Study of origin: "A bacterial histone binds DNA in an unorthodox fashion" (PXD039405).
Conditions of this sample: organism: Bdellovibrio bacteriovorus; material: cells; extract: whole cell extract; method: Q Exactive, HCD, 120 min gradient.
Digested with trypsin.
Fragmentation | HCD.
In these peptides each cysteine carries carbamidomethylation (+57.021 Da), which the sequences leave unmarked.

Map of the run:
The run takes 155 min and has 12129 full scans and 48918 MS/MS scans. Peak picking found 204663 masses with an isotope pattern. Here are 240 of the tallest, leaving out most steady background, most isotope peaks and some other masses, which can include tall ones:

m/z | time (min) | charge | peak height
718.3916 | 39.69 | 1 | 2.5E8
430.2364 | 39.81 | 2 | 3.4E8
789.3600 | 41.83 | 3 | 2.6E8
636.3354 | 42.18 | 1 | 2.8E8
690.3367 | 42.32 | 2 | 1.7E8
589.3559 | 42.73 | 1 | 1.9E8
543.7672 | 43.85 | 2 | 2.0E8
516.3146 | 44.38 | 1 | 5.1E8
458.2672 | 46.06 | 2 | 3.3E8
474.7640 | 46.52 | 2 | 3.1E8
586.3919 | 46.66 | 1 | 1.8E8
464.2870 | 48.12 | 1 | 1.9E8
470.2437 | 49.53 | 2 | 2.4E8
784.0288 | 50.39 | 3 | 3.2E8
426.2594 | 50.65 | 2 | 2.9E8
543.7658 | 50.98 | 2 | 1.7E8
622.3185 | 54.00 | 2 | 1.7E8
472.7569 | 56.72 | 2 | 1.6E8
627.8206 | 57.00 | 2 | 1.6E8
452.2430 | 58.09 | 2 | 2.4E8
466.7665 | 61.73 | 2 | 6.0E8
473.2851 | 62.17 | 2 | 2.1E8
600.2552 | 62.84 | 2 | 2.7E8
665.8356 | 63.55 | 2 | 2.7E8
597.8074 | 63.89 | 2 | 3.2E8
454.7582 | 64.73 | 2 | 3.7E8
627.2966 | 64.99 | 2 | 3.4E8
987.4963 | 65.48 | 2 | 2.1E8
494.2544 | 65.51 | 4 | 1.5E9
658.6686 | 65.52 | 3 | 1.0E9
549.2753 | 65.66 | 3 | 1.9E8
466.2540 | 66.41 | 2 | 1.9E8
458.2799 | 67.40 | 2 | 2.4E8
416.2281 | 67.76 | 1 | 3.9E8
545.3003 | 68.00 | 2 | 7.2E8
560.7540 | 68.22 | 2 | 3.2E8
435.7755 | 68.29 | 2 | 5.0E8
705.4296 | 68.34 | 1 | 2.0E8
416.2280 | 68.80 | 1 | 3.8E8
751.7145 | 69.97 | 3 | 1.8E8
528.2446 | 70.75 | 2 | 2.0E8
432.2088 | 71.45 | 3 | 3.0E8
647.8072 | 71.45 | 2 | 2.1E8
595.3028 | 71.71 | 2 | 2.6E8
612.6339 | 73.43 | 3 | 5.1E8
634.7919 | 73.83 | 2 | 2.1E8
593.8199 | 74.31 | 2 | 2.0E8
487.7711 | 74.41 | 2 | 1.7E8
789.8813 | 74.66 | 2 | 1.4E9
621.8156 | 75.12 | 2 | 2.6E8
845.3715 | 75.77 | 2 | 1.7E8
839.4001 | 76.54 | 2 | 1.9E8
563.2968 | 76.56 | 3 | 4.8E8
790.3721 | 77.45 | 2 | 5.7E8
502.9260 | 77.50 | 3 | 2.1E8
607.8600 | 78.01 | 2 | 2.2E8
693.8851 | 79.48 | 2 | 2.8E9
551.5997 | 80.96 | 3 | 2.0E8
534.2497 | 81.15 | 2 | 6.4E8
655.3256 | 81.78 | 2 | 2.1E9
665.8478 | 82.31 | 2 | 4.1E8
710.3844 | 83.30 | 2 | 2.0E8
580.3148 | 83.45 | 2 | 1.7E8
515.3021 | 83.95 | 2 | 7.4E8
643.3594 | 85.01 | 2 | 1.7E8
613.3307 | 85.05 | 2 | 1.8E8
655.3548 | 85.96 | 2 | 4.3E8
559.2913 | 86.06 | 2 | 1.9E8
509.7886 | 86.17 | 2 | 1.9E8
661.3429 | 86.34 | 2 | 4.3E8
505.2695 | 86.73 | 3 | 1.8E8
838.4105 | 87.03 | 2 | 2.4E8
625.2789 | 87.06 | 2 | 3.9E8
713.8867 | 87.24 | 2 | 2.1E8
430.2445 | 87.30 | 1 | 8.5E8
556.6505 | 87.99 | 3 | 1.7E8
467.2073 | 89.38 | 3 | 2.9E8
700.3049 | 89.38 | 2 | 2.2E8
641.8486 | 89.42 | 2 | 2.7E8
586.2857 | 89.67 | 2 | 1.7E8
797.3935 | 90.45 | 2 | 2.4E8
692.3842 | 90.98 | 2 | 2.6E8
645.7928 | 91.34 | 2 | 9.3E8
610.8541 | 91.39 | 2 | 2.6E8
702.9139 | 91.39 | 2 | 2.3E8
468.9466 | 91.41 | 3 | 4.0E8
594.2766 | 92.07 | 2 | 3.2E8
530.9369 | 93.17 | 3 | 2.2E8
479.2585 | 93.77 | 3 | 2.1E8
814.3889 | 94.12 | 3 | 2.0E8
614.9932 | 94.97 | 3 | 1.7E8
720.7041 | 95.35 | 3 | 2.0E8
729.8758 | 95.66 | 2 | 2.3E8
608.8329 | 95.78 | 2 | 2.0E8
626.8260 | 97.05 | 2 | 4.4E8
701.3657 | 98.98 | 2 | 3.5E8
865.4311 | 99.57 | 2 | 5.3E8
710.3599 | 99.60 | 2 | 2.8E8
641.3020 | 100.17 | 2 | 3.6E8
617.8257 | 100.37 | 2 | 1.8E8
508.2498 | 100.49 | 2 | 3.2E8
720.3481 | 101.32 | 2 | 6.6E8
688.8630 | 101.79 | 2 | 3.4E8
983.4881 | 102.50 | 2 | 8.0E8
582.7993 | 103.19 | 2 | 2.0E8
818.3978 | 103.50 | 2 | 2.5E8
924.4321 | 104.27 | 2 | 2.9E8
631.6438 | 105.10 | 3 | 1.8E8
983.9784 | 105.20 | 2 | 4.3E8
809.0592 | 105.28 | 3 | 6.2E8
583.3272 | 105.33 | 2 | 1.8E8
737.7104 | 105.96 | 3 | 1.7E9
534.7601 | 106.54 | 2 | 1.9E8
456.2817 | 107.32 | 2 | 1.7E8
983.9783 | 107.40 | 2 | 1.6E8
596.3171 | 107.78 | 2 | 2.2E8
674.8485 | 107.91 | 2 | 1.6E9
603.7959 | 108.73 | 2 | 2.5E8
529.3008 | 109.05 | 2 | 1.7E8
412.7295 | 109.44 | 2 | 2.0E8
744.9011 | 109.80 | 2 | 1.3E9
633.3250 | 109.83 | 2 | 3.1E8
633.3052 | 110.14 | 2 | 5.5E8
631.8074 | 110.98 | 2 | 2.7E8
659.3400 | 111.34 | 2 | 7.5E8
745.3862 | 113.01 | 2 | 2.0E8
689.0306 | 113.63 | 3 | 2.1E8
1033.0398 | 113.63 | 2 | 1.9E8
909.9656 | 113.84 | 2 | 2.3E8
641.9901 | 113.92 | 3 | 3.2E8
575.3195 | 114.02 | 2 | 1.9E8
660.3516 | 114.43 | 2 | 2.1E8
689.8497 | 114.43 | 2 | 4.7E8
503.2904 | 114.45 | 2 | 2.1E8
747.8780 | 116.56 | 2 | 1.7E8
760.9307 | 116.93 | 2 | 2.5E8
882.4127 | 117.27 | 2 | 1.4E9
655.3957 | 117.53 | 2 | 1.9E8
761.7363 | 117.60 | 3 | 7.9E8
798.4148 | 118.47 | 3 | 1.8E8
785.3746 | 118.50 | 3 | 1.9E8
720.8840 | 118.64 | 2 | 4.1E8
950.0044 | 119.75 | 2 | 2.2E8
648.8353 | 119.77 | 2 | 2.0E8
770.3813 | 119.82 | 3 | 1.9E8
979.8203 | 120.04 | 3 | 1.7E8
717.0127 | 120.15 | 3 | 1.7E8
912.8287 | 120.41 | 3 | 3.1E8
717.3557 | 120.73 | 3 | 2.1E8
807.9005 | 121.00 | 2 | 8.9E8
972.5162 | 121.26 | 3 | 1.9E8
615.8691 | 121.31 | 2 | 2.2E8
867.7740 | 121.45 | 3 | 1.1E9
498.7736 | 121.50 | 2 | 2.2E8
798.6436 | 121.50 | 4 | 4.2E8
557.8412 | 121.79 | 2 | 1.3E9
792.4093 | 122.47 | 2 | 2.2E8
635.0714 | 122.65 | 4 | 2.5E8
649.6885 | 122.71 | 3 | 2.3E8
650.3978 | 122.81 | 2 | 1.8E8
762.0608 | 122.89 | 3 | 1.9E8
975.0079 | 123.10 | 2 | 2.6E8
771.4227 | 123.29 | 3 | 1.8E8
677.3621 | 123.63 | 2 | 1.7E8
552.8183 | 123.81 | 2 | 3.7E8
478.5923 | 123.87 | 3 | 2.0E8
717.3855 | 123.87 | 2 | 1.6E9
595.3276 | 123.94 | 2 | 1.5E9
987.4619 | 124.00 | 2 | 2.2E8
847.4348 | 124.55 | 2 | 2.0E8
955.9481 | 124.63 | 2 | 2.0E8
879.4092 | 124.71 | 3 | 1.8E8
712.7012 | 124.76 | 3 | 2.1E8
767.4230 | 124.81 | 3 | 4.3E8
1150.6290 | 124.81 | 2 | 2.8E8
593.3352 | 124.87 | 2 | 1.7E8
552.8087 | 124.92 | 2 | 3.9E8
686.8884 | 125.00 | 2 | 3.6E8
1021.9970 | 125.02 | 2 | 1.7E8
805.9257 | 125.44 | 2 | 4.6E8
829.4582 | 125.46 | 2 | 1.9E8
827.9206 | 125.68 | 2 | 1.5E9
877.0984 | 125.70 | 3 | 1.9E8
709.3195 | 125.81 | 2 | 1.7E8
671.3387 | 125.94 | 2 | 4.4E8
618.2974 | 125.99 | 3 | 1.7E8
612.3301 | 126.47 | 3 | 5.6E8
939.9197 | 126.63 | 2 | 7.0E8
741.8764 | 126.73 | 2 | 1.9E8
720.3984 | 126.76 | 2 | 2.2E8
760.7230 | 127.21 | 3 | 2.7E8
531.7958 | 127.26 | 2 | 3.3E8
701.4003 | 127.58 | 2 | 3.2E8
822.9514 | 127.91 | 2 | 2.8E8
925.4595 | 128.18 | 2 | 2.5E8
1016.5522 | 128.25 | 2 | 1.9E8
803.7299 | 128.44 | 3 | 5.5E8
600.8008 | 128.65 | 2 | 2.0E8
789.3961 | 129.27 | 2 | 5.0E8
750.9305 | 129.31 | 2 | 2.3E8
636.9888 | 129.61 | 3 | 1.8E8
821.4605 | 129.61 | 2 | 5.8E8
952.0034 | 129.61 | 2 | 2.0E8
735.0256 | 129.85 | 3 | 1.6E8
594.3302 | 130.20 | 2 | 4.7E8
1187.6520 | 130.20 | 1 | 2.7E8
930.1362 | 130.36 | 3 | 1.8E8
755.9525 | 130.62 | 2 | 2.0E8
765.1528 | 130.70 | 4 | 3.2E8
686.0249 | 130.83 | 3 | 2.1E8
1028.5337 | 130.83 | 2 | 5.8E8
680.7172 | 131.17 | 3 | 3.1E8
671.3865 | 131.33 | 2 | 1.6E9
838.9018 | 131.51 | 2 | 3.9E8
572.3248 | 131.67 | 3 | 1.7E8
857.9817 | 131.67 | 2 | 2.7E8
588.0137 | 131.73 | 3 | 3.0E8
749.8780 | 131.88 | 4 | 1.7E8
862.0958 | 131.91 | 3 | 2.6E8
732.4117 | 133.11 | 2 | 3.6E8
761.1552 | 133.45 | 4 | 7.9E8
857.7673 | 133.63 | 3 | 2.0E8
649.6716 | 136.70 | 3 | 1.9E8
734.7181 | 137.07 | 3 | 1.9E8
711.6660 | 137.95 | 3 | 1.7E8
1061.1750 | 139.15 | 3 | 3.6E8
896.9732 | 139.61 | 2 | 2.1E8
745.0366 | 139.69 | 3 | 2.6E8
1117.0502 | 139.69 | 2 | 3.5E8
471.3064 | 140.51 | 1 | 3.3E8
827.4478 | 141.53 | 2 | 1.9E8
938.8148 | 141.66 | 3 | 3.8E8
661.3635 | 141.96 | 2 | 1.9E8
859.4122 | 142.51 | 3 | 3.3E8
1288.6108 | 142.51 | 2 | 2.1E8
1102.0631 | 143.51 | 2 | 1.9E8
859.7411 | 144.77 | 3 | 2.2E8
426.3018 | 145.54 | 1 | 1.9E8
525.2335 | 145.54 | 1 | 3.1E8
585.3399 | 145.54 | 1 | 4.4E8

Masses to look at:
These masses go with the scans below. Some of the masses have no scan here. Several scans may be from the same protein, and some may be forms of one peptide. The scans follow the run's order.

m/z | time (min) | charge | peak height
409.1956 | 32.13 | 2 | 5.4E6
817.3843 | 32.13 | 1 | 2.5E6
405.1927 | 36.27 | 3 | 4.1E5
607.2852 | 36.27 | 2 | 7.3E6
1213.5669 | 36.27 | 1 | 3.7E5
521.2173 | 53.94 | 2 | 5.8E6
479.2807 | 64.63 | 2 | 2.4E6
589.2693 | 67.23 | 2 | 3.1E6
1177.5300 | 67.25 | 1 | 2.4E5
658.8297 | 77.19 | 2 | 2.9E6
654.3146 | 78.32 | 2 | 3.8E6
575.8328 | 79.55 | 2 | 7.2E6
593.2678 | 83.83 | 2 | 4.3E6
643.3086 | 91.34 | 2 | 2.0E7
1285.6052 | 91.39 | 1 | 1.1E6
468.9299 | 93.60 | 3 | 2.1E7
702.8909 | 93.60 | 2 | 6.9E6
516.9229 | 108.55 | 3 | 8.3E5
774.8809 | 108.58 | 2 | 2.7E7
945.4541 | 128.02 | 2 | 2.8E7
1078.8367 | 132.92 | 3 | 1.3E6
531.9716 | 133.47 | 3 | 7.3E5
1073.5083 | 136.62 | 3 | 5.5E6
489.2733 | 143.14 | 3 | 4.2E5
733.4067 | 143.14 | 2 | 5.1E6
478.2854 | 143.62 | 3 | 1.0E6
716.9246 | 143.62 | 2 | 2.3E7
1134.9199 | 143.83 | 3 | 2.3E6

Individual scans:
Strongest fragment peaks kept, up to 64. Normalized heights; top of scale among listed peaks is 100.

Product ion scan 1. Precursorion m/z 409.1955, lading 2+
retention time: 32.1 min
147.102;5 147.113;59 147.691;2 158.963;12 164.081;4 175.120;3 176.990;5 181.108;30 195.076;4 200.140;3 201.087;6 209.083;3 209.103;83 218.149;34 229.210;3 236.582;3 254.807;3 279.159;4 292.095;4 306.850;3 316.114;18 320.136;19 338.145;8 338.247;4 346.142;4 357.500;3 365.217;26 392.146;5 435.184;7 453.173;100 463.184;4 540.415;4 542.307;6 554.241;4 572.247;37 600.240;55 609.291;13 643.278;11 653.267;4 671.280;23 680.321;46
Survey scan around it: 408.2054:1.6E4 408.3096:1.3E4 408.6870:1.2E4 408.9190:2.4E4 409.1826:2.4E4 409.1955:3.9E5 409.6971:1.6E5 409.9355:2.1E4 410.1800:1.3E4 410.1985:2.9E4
Best hit: HAEDFAK - high
From: Uncharacterized protein (Bd2386, Q6MKK2)
Annotated peaks:
y1: 147.11
a2: 181.11
y2-H2O: 200.14
int. AE: 201.09
b2: 209.10
y2: 218.15
int. AED: 316.11
b3-H2O: 320.14
b3: 338.15
y3: 365.22
int. EDF: 392.15
b4: 453.17
int. AEDF: 463.18
a5: 572.25
b5: 600.24
y5: 609.29
a6: 643.28
b6-H2O: 653.27
b6: 671.28
y6: 680.32

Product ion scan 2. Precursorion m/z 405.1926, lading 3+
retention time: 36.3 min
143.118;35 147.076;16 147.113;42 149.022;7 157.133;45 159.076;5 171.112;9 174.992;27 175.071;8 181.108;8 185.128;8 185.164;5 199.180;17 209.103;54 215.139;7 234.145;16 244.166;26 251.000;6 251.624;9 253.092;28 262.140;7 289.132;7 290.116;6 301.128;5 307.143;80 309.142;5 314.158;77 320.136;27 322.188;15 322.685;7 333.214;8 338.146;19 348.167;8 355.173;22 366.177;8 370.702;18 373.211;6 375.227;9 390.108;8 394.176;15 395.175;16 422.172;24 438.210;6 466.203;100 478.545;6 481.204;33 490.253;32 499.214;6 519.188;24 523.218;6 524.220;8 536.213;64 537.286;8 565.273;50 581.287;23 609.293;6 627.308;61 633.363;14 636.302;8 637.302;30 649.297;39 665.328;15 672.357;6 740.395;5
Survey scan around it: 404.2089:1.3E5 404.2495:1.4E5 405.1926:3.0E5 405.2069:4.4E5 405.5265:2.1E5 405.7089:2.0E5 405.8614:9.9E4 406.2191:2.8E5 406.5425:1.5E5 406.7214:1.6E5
Best hit: HAEQVLNDCK - high
From: Uncharacterized protein (Bd2386, Q6MKK2)
Annotated peaks:
y1: 147.11
a2: 181.11
b2: 209.10
y2-H2O: 289.13
y2-NH3: 290.12
y2: 307.14
b3-H2O: 320.14
b3: 338.15
y6-NH3++: 366.18
int. NDC: 390.11
y3: 422.17
a4: 438.21
b4: 466.20
y4-NH3: 519.19
y4: 536.21
b5: 565.27
y5: 649.30

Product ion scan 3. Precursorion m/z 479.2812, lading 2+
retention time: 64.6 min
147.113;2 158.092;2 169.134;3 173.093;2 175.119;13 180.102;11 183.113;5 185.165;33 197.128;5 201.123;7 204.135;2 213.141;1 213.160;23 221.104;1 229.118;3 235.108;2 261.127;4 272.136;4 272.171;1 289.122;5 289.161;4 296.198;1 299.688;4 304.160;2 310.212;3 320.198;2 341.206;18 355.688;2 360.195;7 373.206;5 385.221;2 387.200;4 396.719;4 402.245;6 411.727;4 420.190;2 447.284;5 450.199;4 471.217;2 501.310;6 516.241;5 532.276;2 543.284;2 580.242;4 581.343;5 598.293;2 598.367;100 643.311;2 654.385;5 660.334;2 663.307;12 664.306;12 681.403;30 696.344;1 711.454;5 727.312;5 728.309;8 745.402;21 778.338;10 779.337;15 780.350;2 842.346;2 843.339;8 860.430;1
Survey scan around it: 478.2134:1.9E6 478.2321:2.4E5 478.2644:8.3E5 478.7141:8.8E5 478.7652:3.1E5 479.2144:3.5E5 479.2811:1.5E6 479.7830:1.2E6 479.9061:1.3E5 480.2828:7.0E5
Best hit: VIM[Oxidation]PVLNR - high
From: Uncharacterized protein (Bd2386, Q6MKK2)
Annotated peaks:
y1-NH3: 158.09
int. PV-CO: 169.13
y1: 175.12
a2: 185.17
int. PV: 197.13
b2: 213.16
int. IM[Oxidation]: 261.13
y2-NH3: 272.14
y2: 289.16
b3-CH4SO: 296.20
y5++: 299.69
int. PVL: 310.21
y6-CH4SO++: 341.21
b3: 360.20
y6++: 373.21
y3-NH3: 385.22
y3: 402.25
parent-CH4SO++: 447.28
y4: 501.31
y5-NH3: 581.34
y5: 598.37
y6-CH4SO: 681.40
y6: 745.40

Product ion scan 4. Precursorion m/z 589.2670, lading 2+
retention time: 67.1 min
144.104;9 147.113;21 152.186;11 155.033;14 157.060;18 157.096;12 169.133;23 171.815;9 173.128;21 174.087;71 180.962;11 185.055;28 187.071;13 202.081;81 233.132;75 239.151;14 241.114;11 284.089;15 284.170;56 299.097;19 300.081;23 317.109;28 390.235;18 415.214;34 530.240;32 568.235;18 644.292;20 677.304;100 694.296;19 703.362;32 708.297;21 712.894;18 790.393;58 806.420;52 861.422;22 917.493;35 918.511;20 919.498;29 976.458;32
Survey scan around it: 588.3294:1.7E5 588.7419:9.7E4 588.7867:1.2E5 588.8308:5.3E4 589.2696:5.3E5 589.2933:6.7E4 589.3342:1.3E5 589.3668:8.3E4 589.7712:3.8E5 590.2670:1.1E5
Best hit: NSDALFDMHK - high
From: Uncharacterized protein (Bd2386, Q6MKK2)
Annotated peaks:
y1: 147.11
a2: 174.09
b2-NH3: 185.06
int. DA: 187.07
b2: 202.08
y2: 284.17
b3-H2O: 299.10
b3-NH3: 300.08
b3: 317.11
y3: 415.21
y4: 530.24
y5: 677.30
y6: 790.39
y7: 861.42
y8: 976.46

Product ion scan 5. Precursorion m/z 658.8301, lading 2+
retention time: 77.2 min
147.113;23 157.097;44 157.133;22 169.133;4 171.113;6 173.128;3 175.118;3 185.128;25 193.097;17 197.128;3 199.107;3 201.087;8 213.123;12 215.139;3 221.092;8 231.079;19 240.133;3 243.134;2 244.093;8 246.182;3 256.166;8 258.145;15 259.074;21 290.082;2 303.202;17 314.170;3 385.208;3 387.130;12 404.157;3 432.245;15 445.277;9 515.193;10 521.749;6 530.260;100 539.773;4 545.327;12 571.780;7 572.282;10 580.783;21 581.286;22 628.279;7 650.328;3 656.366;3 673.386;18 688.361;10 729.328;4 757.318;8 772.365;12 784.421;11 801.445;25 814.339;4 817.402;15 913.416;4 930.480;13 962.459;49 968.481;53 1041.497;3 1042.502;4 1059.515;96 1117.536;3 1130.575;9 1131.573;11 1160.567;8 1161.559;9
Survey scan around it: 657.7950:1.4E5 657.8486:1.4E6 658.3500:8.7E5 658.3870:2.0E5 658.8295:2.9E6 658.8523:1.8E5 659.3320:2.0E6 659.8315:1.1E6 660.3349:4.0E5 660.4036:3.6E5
Best hit: GVTPCQ[Deamidated]QLEGVK - fairly high
From: Uncharacterized protein (Bd2386, Q6MKK2)
Annotated peaks:
y1: 147.11
b2: 157.10
int. TP-CO: 171.11
int. TP: 199.11
int. LE-CO: 215.14
b3-H2O: 240.13
int. LE: 243.13
y2: 246.18
b3: 258.15
int. CQ[Deamidated]: 290.08
y3: 303.20
y4: 432.25
int. PCQ[Deamidated]Q: 515.19
y9-NH3++: 521.75
y9++: 530.26
y5: 545.33
y10-H2O++: 571.78
y10++: 580.78
y10++ iso1: 581.29
int. PCQ[Deamidated]QL: 628.28
y6-NH3: 656.37
y6: 673.39
int. PCQ[Deamidated]QLE: 757.32
y7-H2O: 784.42
y8: 962.46
y9-H2O: 1041.50
y9-H2O iso1: 1042.50
y9: 1059.52
y10: 1160.57

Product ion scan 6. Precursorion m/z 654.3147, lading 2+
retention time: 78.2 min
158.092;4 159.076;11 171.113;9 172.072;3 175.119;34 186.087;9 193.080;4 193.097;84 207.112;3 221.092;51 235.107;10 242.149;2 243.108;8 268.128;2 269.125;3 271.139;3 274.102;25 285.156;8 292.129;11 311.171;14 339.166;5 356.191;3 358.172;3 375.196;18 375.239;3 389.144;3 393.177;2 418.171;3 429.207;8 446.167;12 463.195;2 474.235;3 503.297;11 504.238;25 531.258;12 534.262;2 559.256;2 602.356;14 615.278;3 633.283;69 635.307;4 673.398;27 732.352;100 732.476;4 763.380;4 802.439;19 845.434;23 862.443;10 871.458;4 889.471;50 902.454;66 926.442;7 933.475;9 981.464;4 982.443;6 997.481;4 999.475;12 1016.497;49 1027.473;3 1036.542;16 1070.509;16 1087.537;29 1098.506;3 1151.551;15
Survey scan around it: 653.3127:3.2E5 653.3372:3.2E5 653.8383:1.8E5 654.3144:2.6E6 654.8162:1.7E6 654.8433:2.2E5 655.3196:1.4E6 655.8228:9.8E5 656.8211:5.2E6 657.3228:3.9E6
Best hit: GYANGLVEEAER - high
From: Uncharacterized protein (Bd2386, Q6MKK2)
Annotated peaks:
y1-NH3: 158.09
int. GL: 171.11
int. NG: 172.07
y1: 175.12
int. AN: 186.09
a2: 193.10
int. YA-CO: 207.11
b2: 221.09
int. YA: 235.11
int. ANG: 243.11
int. NGL: 285.16
b3: 292.13
int. ANGL: 356.19
y3-NH3: 358.17
y3: 375.20
b4-NH3: 389.14
b5-NH3: 446.17
b5: 463.20
y4: 504.24
y5-H2O: 615.28
y5: 633.28
y6: 732.35
y7: 845.43
y8: 902.45
y9-NH3: 999.48
y9: 1016.50
y10-NH3: 1070.51
y10: 1087.54

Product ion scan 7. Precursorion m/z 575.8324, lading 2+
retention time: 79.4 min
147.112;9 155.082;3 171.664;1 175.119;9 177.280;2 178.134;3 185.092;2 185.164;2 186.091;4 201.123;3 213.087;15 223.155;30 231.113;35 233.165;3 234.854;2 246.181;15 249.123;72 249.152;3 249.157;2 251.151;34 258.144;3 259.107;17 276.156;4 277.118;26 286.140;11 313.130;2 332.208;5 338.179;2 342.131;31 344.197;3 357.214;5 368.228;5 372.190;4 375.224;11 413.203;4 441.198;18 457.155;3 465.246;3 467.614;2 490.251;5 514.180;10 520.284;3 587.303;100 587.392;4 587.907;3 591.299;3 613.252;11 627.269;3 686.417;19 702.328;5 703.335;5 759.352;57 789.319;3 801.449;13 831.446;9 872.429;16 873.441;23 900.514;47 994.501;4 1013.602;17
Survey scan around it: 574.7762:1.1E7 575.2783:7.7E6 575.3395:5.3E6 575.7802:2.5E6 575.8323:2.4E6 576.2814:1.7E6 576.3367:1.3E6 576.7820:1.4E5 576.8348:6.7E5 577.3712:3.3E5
Best hit: HLVDLSTPLR - high
From: Uncharacterized protein (Bd2386, Q6MKK2)
Annotated peaks:
y1: 175.12
a2: 223.16
b2: 251.15
int. STP: 286.14
b3-H2O: 332.21
y3-NH3: 368.23
b4: 465.25
y6: 686.42
y7: 801.45
y8: 900.51
y9: 1013.60
Likely interfering peptide: EFIGDPDEVK, charge 2, m/z 574.78; its peaks: y1 147.11, y2 246.18, b2 277.12, y3 375.22, y4 490.25, y5 587.30, y6 702.33, y7 759.35

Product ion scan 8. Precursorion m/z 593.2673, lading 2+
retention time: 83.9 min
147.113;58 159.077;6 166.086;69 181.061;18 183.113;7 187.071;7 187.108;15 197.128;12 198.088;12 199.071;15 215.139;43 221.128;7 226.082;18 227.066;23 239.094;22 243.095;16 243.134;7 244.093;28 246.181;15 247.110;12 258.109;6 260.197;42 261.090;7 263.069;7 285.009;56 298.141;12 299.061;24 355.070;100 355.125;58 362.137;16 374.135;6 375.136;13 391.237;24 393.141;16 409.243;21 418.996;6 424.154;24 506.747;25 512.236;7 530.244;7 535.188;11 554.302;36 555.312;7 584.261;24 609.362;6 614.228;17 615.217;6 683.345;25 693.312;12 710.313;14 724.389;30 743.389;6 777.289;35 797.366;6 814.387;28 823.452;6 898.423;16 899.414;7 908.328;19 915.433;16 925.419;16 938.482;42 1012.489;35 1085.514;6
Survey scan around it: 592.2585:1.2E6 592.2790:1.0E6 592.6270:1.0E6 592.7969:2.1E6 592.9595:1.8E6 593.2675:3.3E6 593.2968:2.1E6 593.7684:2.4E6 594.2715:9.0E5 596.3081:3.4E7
Best hit: QDQMEYMLK - high
From: Uncharacterized protein (Bd2386, Q6MKK2)
Annotated peaks:
y1: 147.11
b2-H2O: 226.08
b2-NH3: 227.07
b2: 244.09
y2: 260.20
b3-NH3: 355.13
int. DQM: 375.14
y3: 391.24
int. MEY: 424.15
y4: 554.30
parent-H2O++: 584.26
b5-H2O: 614.23
y5: 683.35
b6-H2O: 777.29
y6: 814.39
b7-H2O: 908.33
y7-NH3: 925.42

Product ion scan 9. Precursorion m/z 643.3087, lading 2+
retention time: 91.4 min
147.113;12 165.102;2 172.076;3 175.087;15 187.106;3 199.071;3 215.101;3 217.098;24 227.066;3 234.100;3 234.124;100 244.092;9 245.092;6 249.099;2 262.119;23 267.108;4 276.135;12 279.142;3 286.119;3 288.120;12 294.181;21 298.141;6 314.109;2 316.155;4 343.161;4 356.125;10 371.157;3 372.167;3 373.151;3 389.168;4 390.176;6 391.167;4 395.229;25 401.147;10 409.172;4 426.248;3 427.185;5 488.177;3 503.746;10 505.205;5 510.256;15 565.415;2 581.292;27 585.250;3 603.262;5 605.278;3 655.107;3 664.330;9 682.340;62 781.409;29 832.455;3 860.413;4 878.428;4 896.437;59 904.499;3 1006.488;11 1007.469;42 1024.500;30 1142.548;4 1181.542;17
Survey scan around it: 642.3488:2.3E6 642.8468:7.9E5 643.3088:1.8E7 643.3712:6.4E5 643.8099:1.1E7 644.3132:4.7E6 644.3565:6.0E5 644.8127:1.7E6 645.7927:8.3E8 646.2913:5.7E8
Best hit: NFQDVTADTFK - high
From: Uncharacterized protein (Bd2386, Q6MKK2)
Annotated peaks:
y1: 147.11
int. DV-CO: 187.11
int. DV: 215.10
a2: 234.12
int. QD: 244.09
b2-NH3: 245.09
b2: 262.12
int. FQ: 276.14
int. TAD: 288.12
y2: 294.18
int. QDV: 343.16
b3-H2O: 372.17
b3-NH3: 373.15
int. TADT: 389.17
b3: 390.18
y3: 395.23
b4-NH3: 488.18
y9-H2O++: 503.75
b4: 505.21
y4: 510.26
y5: 581.29
y6-H2O: 664.33
y6: 682.34
y7: 781.41
y8-H2O: 878.43
y8: 896.44
y9-H2O: 1006.49
y9-NH3: 1007.47
y9: 1024.50

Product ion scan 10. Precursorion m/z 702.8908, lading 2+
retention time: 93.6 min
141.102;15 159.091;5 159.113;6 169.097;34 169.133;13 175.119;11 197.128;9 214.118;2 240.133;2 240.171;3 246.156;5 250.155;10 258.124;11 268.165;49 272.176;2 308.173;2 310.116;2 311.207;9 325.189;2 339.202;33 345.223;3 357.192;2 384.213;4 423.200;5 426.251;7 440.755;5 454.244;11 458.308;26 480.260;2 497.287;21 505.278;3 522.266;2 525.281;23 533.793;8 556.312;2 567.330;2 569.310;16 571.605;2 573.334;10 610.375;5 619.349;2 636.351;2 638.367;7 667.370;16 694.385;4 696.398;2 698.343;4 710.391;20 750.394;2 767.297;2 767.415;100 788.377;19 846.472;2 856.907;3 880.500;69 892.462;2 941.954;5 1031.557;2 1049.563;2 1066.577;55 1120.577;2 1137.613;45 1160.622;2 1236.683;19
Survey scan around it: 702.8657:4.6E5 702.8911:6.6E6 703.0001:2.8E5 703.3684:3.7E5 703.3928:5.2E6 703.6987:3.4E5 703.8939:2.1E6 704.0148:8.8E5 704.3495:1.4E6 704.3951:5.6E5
Best hit: APVAWIGHDLVAR - high
From: Uncharacterized protein (Bd2386, Q6MKK2)
Annotated peaks:
a2: 141.10
imm(W): 159.09
b2: 169.10
int. PV-CO: 169.13
y1: 175.12
int. PV: 197.13
a3: 240.17
y2: 246.16
b3-H2O: 250.16
int. AW: 258.12
b3: 268.17
int. IGH: 308.17
int. GHD: 310.12
a4: 311.21
b4: 339.20
y3: 345.22
int. VAW: 357.19
y7++: 384.21
int. IGHD: 423.20
y8++: 440.76
int. PVAW: 454.24
y4: 458.31
a5: 497.29
b5: 525.28
y9++: 533.79
y5-NH3: 556.31
int. PVAWI: 567.33
y10++: 569.31
y5: 573.33
b6: 638.37
y12++: 667.37
y6: 710.39
y7-NH3: 750.39
y7: 767.42
y8: 880.50
y9: 1066.58
y10: 1137.61
y11: 1236.68

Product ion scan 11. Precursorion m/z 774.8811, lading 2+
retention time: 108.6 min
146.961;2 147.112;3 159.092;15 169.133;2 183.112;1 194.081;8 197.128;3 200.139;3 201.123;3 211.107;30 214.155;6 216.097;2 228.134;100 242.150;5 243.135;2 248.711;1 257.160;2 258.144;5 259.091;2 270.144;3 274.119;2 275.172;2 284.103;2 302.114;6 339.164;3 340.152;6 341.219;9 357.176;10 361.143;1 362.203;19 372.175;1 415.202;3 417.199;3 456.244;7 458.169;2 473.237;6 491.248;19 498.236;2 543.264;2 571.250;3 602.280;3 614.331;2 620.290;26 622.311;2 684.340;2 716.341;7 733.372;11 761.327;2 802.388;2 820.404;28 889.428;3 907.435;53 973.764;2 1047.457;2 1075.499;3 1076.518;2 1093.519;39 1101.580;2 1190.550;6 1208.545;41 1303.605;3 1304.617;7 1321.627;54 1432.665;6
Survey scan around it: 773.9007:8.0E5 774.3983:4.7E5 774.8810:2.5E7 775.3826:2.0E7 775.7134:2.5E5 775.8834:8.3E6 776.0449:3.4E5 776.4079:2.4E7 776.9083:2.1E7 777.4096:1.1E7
Best hit: VQLDWSSIEESQK - high
From: Uncharacterized protein (Bd2386, Q6MKK2)
Annotated peaks:
y1: 147.11
imm(W): 159.09
int. SI-H2O: 183.11
a2: 200.14
int. SI: 201.12
b2-NH3: 211.11
int. QL-CO: 214.16
int. SQ: 216.10
b2: 228.13
int. QL: 242.15
int. IE: 243.14
y2-H2O: 257.16
y2-NH3: 258.14
int. EE: 259.09
int. WS: 274.12
y2: 275.17
int. DW: 302.11
b3: 341.22
int. QLD: 357.18
y3: 362.20
int. IEE: 372.18
int. SSIE: 417.20
b4: 456.24
y4-H2O: 473.24
y4: 491.25
y5-H2O: 602.28
y5: 620.29
y6-NH3: 716.34
y6: 733.37
y7-H2O: 802.39
y7: 820.40
y8-H2O: 889.43
y8: 907.44
y9-H2O: 1075.50
y9: 1093.52
y10: 1208.55
y11-H2O: 1303.61
y11: 1321.63
y12-NH3: 1432.67

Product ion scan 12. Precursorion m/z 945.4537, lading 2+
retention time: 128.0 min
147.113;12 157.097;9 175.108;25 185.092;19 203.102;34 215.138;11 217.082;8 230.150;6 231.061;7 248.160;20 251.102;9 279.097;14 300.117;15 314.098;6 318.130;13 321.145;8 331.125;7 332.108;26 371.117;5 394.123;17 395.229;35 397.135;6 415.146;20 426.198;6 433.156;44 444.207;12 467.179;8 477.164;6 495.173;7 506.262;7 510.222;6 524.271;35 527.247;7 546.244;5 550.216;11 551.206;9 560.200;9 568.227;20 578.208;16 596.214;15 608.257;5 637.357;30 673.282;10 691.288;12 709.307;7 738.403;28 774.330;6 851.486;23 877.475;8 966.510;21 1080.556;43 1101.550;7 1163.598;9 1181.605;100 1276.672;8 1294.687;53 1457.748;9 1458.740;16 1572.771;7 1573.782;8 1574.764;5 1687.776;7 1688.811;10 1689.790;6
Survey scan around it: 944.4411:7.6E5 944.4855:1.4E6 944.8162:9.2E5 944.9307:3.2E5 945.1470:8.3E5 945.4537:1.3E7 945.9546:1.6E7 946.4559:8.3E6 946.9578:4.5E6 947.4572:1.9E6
Best hit: TTDDYLTNDLTLEFTK - high
From: Uncharacterized protein (Bd2386, Q6MKK2)
Annotated peaks:
y1: 147.11
a2: 175.11
b2-H2O: 185.09
b2: 203.10
int. LT: 215.14
int. TD: 217.08
y2-H2O: 230.15
int. DD: 231.06
y2: 248.16
int. DY-CO: 251.10
int. DY: 279.10
b3-H2O: 300.12
int. TDD-H2O: 314.10
b3: 318.13
int. TND: 331.13
int. TDD: 332.11
int. DDY: 394.12
y3: 395.23
b4-H2O: 415.15
b4: 433.16
int. LTND: 444.21
int. TDDY: 495.17
y4-H2O: 506.26
y4: 524.27
a5: 568.23
b5-H2O: 578.21
b5: 596.21
y5: 637.36
b6-H2O: 691.29
b6: 709.31
y6: 738.40
y7: 851.49
y8: 966.51
y9: 1080.56
y10-H2O: 1163.60
y10: 1181.61
y11-H2O: 1276.67
y11: 1294.69
y12: 1457.75
y12 iso1: 1458.74
y13: 1572.77
y13 iso1: 1573.78

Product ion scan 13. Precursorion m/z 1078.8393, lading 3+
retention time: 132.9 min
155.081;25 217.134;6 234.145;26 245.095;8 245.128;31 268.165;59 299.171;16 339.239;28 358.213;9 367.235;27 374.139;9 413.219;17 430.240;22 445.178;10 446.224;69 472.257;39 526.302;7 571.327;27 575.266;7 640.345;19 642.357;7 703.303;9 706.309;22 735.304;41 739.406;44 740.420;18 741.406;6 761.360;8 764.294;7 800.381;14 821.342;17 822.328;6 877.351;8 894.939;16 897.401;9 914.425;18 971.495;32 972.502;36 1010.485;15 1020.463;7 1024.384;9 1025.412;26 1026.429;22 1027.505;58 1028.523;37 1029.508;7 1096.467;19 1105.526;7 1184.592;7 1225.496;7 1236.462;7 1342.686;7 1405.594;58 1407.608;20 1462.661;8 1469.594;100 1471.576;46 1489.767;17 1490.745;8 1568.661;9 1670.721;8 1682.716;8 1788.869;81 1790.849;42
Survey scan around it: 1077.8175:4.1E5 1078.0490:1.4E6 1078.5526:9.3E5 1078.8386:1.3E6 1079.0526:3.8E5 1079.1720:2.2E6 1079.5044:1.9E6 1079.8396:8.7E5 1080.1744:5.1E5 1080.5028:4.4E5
Best hit: ALNAEETANIPAPFINVPM[Oxidation]EAGFDMEPDSK - high
From: Uncharacterized protein (Bd2386, Q6MKK2)
Annotated peaks:
y2: 234.15
b3: 299.17
int. PFI: 358.21
int. PM[Oxidation]E: 374.14
int. PAPF: 413.22
int. PM[Oxidation]EA: 445.18
y4: 446.22
int. PFIN: 472.26
int. PAPFI: 526.30
int. PFINV: 571.33
y5: 575.27
int. PAPFIN: 640.35
y13-CH4SO++: 703.30
y6: 706.31
y13++: 735.30
b8: 800.38
y7: 821.34
b9-NH3: 897.40
b9: 914.43
b10-NH3: 1010.49
y18++: 1020.46
y9: 1025.41
b10: 1027.51
y10: 1096.47
y11: 1225.50
y13-CH4SO: 1405.59
y13: 1469.59
y14: 1568.66
y15: 1682.72

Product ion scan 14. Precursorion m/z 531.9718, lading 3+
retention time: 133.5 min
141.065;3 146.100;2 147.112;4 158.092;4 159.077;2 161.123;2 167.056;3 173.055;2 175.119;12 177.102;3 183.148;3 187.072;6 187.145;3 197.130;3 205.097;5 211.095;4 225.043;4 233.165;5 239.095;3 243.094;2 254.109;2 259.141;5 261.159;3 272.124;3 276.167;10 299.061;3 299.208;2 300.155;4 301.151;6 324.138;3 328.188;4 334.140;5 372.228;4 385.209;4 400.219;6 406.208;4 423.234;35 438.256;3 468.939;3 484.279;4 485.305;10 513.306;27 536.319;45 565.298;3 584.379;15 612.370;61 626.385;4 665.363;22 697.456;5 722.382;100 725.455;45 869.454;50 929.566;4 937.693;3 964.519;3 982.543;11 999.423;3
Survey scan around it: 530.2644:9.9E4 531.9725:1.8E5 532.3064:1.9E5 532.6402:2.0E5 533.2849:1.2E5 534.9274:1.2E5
Best hit: KGDVLVLFGELFTR - high
From: Uncharacterized protein (Bd2386, Q6MKK2)
Annotated peaks:
y1-NH3: 158.09
int. GE-CO: 159.08
int. GD: 173.06
y1: 175.12
int. FG-CO: 177.10
int. GE: 187.07
int. FG: 205.10
int. LF-CO: 233.17
y2-NH3: 259.14
int. LF: 261.16
int. GDV: 272.12
y2: 276.17
int. GEL: 300.16
b3: 301.15
int. DVL: 328.19
int. FGE: 334.14
int. GDVL: 385.21
b4: 400.22
y3-NH3: 406.21
y3: 423.23
a5: 485.31
b5: 513.31
y4: 536.32
a6: 584.38
b6: 612.37
y5: 665.36
a7: 697.46
y6: 722.38
b7: 725.46
y7: 869.45
y8-H2O: 964.52
y8: 982.54

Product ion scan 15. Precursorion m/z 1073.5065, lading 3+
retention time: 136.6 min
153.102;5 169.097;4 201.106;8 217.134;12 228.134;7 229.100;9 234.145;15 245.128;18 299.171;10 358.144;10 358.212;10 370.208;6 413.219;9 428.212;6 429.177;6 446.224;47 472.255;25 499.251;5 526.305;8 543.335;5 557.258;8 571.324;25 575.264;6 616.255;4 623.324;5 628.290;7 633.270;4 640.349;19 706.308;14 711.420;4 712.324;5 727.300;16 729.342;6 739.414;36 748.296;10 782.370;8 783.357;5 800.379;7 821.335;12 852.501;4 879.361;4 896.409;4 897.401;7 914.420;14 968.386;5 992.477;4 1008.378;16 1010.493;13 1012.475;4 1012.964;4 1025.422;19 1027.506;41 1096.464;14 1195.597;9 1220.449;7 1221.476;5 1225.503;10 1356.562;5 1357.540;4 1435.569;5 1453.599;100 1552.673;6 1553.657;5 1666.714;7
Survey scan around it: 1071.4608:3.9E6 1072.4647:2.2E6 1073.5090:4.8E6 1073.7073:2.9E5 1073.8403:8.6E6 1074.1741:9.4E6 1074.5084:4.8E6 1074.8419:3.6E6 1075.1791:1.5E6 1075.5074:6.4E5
Relative to scan 13, this peptide measures about 16.00 Da lighter. Recurring here: that scan's y2, y4, y5, y6, y7, y9, y10 and y11. Shifted by that mass, divided by the ion's charge: that scan's y13 to 1453.60, y13++ to 727.30, y14 to 1552.67, y15 to 1666.71.
Best hit: ALNAEETANIPAPFINVPMEAGFDMEPDSK - high
From: Uncharacterized protein (Bd2386, Q6MKK2)
Annotated peaks:
int. PA: 169.10
int. PM-CO: 201.11
int. PF-CO: 217.13
int. LN: 228.13
int. PM: 229.10
y2: 234.15
int. PF: 245.13
b3: 299.17
int. PME: 358.14
int. PFI: 358.21
b4: 370.21
int. PAPF: 413.22
y4-H2O: 428.21
y4: 446.22
int. PFIN: 472.26
b5: 499.25
int. PAPFI: 526.31
y5-H2O: 557.26
int. PFINV: 571.32
y5: 575.26
b6: 628.29
int. PMEAGF: 633.27
int. PAPFIN: 640.35
y6: 706.31
y13++: 727.30
b7: 729.34
b8-H2O: 782.37
b8-NH3: 783.36
b8: 800.38
y7: 821.34
b9-H2O: 896.41
b9-NH3: 897.40
b9: 914.42
y9: 1025.42
b10: 1027.51
y10: 1096.46
b12: 1195.60
y11: 1225.50
y13: 1453.60
y14: 1552.67
y15: 1666.71

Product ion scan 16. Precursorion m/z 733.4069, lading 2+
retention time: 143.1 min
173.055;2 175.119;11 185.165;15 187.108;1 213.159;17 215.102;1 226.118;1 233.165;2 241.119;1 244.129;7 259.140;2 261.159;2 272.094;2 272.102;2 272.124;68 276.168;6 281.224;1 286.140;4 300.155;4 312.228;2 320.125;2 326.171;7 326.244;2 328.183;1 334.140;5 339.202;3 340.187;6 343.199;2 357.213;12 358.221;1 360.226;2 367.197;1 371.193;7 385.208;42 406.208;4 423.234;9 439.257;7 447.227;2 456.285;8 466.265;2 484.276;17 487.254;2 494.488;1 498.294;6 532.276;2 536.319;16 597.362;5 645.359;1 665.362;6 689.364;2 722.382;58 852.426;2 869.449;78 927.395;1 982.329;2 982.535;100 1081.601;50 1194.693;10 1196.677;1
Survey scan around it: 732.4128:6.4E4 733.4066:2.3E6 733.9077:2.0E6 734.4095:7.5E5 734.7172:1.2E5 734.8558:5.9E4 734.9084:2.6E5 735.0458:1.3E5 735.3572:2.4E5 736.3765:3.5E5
Relative to scan 14, this peptide measures about 128.09 Da lighter. The peaks in common include that scan's y1, y2, y3, y4, y5, y6, y7 and y8. Moved by the same mass: scan 14's b3 to 173.06 (b2 here), b4 to 272.12 (b3 here), b5 to 385.21 (b4 here), b6 to 484.28 (b5 here), b7 to 597.36 (b6 here).
Best hit: GDVLVLFGELFTR - high
From: Uncharacterized protein (Bd2386, Q6MKK2)
Annotated peaks:
b2: 173.06
y1: 175.12
int. VL-CO: 185.17
int. DV-CO: 187.11
int. VL: 213.16
int. DV: 215.10
int. LF-CO: 233.17
a3: 244.13
y2-NH3: 259.14
int. LF: 261.16
b3: 272.12
y2: 276.17
int. GEL: 300.16
int. VLV: 312.23
int. LVL: 326.24
int. FGE: 334.14
a4: 357.21
int. VLF: 360.23
b4-H2O: 367.20
b4: 385.21
y3-NH3: 406.21
y3: 423.23
int. LFGE: 447.23
a5: 456.29
b5-H2O: 466.27
b5: 484.28
y4: 536.32
b6: 597.36
y5: 665.36
y6: 722.38
y7-NH3: 852.43
y7: 869.45
y8: 982.54
y9: 1081.60
y10: 1194.69

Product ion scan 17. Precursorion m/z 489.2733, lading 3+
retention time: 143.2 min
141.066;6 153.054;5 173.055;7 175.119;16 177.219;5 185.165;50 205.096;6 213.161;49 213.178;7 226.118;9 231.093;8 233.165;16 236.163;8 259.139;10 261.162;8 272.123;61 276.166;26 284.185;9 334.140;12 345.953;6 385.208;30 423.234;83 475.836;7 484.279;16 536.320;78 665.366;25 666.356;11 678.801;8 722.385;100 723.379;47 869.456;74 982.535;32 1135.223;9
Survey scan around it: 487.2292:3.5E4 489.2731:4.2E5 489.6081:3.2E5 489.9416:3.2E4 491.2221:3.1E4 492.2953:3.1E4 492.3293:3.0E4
The same neutral mass as scan 16, at another charge and at about the same time. The peaks in common include scan 16's y1, y2, y3, y4, y5, y6, y7 and y8.
Best hit: GDVLVLFGELFTR - high
From: Uncharacterized protein (Bd2386, Q6MKK2)
Annotated peaks:
b2: 173.06
y1: 175.12
int. VL-CO: 185.17
int. FG: 205.10
int. VL: 213.16
int. LF-CO: 233.17
y2-NH3: 259.14
int. LF: 261.16
b3: 272.12
y2: 276.17
int. FGE: 334.14
b4: 385.21
y3: 423.23
b5: 484.28
y4: 536.32
y5: 665.37
y6: 722.39
y7: 869.46
y8: 982.54

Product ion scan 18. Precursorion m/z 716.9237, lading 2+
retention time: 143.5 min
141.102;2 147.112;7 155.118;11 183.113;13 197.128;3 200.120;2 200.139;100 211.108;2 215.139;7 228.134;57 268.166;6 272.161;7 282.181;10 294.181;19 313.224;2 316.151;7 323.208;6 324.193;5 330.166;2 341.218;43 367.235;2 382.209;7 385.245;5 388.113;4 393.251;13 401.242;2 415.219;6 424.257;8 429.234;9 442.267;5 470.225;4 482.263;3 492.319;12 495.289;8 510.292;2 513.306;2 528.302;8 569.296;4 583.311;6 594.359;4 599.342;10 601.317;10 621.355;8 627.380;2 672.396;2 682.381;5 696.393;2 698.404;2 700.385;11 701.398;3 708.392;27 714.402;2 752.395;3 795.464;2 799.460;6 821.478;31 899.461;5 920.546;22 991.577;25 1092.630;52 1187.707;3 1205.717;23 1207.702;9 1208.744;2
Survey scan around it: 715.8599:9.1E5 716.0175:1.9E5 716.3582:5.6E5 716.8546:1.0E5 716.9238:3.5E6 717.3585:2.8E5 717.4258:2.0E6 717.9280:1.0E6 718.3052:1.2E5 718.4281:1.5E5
Best hit: NLLTAVLSEVVFK - fairly high; alternatively NLITAVLSEVVFK - very low
From: Uncharacterized protein (Bd2386, Q6MKK2)
Annotated peaks (first sequence):
y1: 147.11
int. LT-H2O: 197.13
a2: 200.14
b2-NH3: 211.11
int. LT: 215.14
b2: 228.13
int. TAV: 272.16
y2: 294.18
a3: 313.22
int. SEV: 316.15
b3-H2O: 323.21
b3-NH3: 324.19
int. LSE: 330.17
b3: 341.22
int. LTAV: 385.25
y3: 393.25
int. SEVV: 415.22
b4-H2O: 424.26
int. VLSE: 429.23
b4: 442.27
y4: 492.32
b5-H2O: 495.29
b5: 513.31
b6-H2O: 594.36
y5: 621.36
y6: 708.39
b8-NH3: 795.46
y7: 821.48
y8: 920.55
y9: 991.58
y10: 1092.63
y11-H2O: 1187.71
y11: 1205.72

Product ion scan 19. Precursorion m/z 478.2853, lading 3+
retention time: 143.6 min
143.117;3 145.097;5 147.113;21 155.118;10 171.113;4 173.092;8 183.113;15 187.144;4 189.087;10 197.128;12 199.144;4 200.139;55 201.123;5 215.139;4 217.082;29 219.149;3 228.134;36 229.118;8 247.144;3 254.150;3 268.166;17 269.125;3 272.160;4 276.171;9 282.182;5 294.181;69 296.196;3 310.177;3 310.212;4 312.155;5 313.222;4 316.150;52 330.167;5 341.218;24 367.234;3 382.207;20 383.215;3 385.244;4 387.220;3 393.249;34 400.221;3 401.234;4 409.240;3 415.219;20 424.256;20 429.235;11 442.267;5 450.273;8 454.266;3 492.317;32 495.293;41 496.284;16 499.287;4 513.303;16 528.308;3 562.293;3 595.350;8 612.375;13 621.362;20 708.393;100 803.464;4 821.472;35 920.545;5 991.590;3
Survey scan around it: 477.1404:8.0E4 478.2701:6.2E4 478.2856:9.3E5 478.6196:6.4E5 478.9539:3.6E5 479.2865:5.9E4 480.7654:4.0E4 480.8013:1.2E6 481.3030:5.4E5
Same neutral mass as scan 18, in a different charge state and at about the same time. Recurring here: that scan's y2, y3, y4, y5, y6, y7, y8 and y9.
Best hit: NLLTAVLSEVVFK - fairly high; alternatively NLITAVLSEVVFK - very low
From: Uncharacterized protein (Bd2386, Q6MKK2)
Annotated peaks (first sequence):
int. AV-CO: 143.12
int. TA-CO: 145.10
y1: 147.11
int. AV: 171.11
int. TA: 173.09
int. LS-H2O: 183.11
int. LT-CO: 187.14
int. SE-CO: 189.09
y3++: 197.13
int. VV: 199.14
a2: 200.14
int. LS: 201.12
int. LT: 215.14
int. SE: 217.08
int. VF-CO: 219.15
b2: 228.13
int. EV: 229.12
int. VF: 247.14
int. TAV-H2O: 254.15
int. TAV: 272.16
y2-H2O: 276.17
y2: 294.18
int. LSE-H2O: 312.16
a3: 313.22
int. SEV: 316.15
int. LSE: 330.17
b3: 341.22
int. LTAV: 385.24
y3: 393.25
int. SEVV: 415.22
b4-H2O: 424.26
int. VLSE: 429.24
b4: 442.27
y4: 492.32
b5-H2O: 495.29
b5: 513.30
b6-NH3: 595.35
b6: 612.38
y5: 621.36
y6: 708.39
y7-H2O: 803.46
y7: 821.47
y8: 920.55
y9: 991.59

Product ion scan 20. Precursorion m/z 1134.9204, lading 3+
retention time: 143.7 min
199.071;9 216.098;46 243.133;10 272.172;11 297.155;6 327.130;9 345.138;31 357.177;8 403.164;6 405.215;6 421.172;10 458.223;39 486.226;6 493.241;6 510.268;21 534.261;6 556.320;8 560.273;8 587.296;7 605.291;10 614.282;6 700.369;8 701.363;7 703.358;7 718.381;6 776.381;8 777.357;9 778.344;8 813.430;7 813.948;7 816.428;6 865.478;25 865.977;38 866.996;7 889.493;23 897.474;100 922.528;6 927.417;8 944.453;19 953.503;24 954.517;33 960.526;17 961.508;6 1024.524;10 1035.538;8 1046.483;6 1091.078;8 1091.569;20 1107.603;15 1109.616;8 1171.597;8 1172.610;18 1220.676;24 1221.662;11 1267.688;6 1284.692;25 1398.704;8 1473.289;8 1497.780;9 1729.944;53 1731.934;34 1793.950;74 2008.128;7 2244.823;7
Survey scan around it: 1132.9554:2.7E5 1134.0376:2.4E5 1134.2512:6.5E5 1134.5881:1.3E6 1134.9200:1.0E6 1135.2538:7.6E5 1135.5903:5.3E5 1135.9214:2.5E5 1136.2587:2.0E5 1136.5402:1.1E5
Best hit: NTELFLNELEQYIPAGANVLFAHLM[Oxidation]AGGVPR as its M+2 isotope - high
From: Uncharacterized protein (Bd2386, Q6MKK2)
Annotated peaks:
b2-NH3: 199.07
b2: 216.10
int. EL: 243.13
y2: 272.17
int. PAGA: 297.16
b3-H2O: 327.13
b3: 345.14
int. LNE: 357.18
int. QYI: 405.22
int. EQY: 421.17
b4: 458.22
int. PAGANV: 510.27
y6: 556.32
b5: 605.29
b6-H2O: 700.37
b6-NH3: 701.36
y7: 703.36
b6: 718.38
y16++: 813.43
y8: 816.43
y18-CH4SO++: 865.48
y18-CH4SO++ iso1: 865.98
y9-CH4SO: 889.49
y18++: 897.47
b8-NH3: 944.45
y9: 953.50
y10: 1024.52
y20++: 1035.54
y21-NH3++: 1091.08
y11-CH4SO: 1107.60
y11: 1171.60
y11 iso1: 1172.61
y12: 1284.69
y26++: 1398.70
y14: 1497.78
y18-CH4SO: 1729.94
y18: 1793.95

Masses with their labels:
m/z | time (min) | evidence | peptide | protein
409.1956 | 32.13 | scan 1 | HAEDFAK | Uncharacterized protein (Q6MKK2)
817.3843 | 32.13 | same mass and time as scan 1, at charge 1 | HAEDFAK | Uncharacterized protein (Q6MKK2)
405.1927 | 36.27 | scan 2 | HAEQVLNDCK | Uncharacterized protein (Q6MKK2)
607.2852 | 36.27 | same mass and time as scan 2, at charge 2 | HAEQVLNDCK | Uncharacterized protein (Q6MKK2)
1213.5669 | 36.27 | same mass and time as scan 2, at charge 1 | HAEQVLNDCK | Uncharacterized protein (Q6MKK2)
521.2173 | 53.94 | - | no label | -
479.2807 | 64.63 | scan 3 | VIM[Oxidation]PVLNR | Uncharacterized protein (Q6MKK2)
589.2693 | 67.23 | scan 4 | NSDALFDMHK | Uncharacterized protein (Q6MKK2)
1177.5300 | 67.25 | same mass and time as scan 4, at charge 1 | NSDALFDMHK | Uncharacterized protein (Q6MKK2)
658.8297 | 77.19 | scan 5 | GVTPCQ[Deamidated]QLEGVK | Uncharacterized protein (Q6MKK2)
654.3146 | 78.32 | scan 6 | GYANGLVEEAER | Uncharacterized protein (Q6MKK2)
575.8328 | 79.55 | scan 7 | HLVDLSTPLR | Uncharacterized protein (Q6MKK2)
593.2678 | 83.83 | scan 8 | QDQMEYMLK | Uncharacterized protein (Q6MKK2)
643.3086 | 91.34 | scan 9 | NFQDVTADTFK | Uncharacterized protein (Q6MKK2)
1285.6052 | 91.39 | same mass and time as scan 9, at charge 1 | NFQDVTADTFK | Uncharacterized protein (Q6MKK2)
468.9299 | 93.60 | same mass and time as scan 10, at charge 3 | APVAWIGHDLVAR | Uncharacterized protein (Q6MKK2)
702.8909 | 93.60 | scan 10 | APVAWIGHDLVAR | Uncharacterized protein (Q6MKK2)
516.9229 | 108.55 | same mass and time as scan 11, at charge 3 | VQLDWSSIEESQK | Uncharacterized protein (Q6MKK2)
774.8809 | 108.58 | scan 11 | VQLDWSSIEESQK | Uncharacterized protein (Q6MKK2)
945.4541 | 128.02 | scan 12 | TTDDYLTNDLTLEFTK | Uncharacterized protein (Q6MKK2)
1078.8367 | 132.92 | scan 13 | ALNAEETANIPAPFINVPM[Oxidation]EAGFDMEPDSK | Uncharacterized protein (Q6MKK2)
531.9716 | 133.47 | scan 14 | KGDVLVLFGELFTR | Uncharacterized protein (Q6MKK2)
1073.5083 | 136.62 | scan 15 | ALNAEETANIPAPFINVPMEAGFDMEPDSK | Uncharacterized protein (Q6MKK2)
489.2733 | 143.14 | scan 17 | GDVLVLFGELFTR | Uncharacterized protein (Q6MKK2)
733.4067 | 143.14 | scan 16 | GDVLVLFGELFTR | Uncharacterized protein (Q6MKK2)
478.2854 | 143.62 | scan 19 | NLLTAVLSEVVFK | Uncharacterized protein (Q6MKK2)
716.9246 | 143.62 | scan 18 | NLLTAVLSEVVFK | Uncharacterized protein (Q6MKK2)
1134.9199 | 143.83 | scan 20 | NTELFLNELEQYIPAGANVLFAHLM[Oxidation]AGGVPR as its M+2 isotope | Uncharacterized protein (Q6MKK2)

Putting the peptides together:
- Scans 1, 2, 3, 4, 5, 6, 7, 8, 9, 10, 11, 12, 13, 14, 15, 16, 17, 18, 19 and 20: 17 peptides of Uncharacterized protein (Bd2386, Q6MKK2). These scans cover residues 18-43, 64-105, 112-124, 133-163, 166-173, 200-220, 268-274, 318-327, 342-357, 367-385, 389-401 and 416-428 of its 430 residues.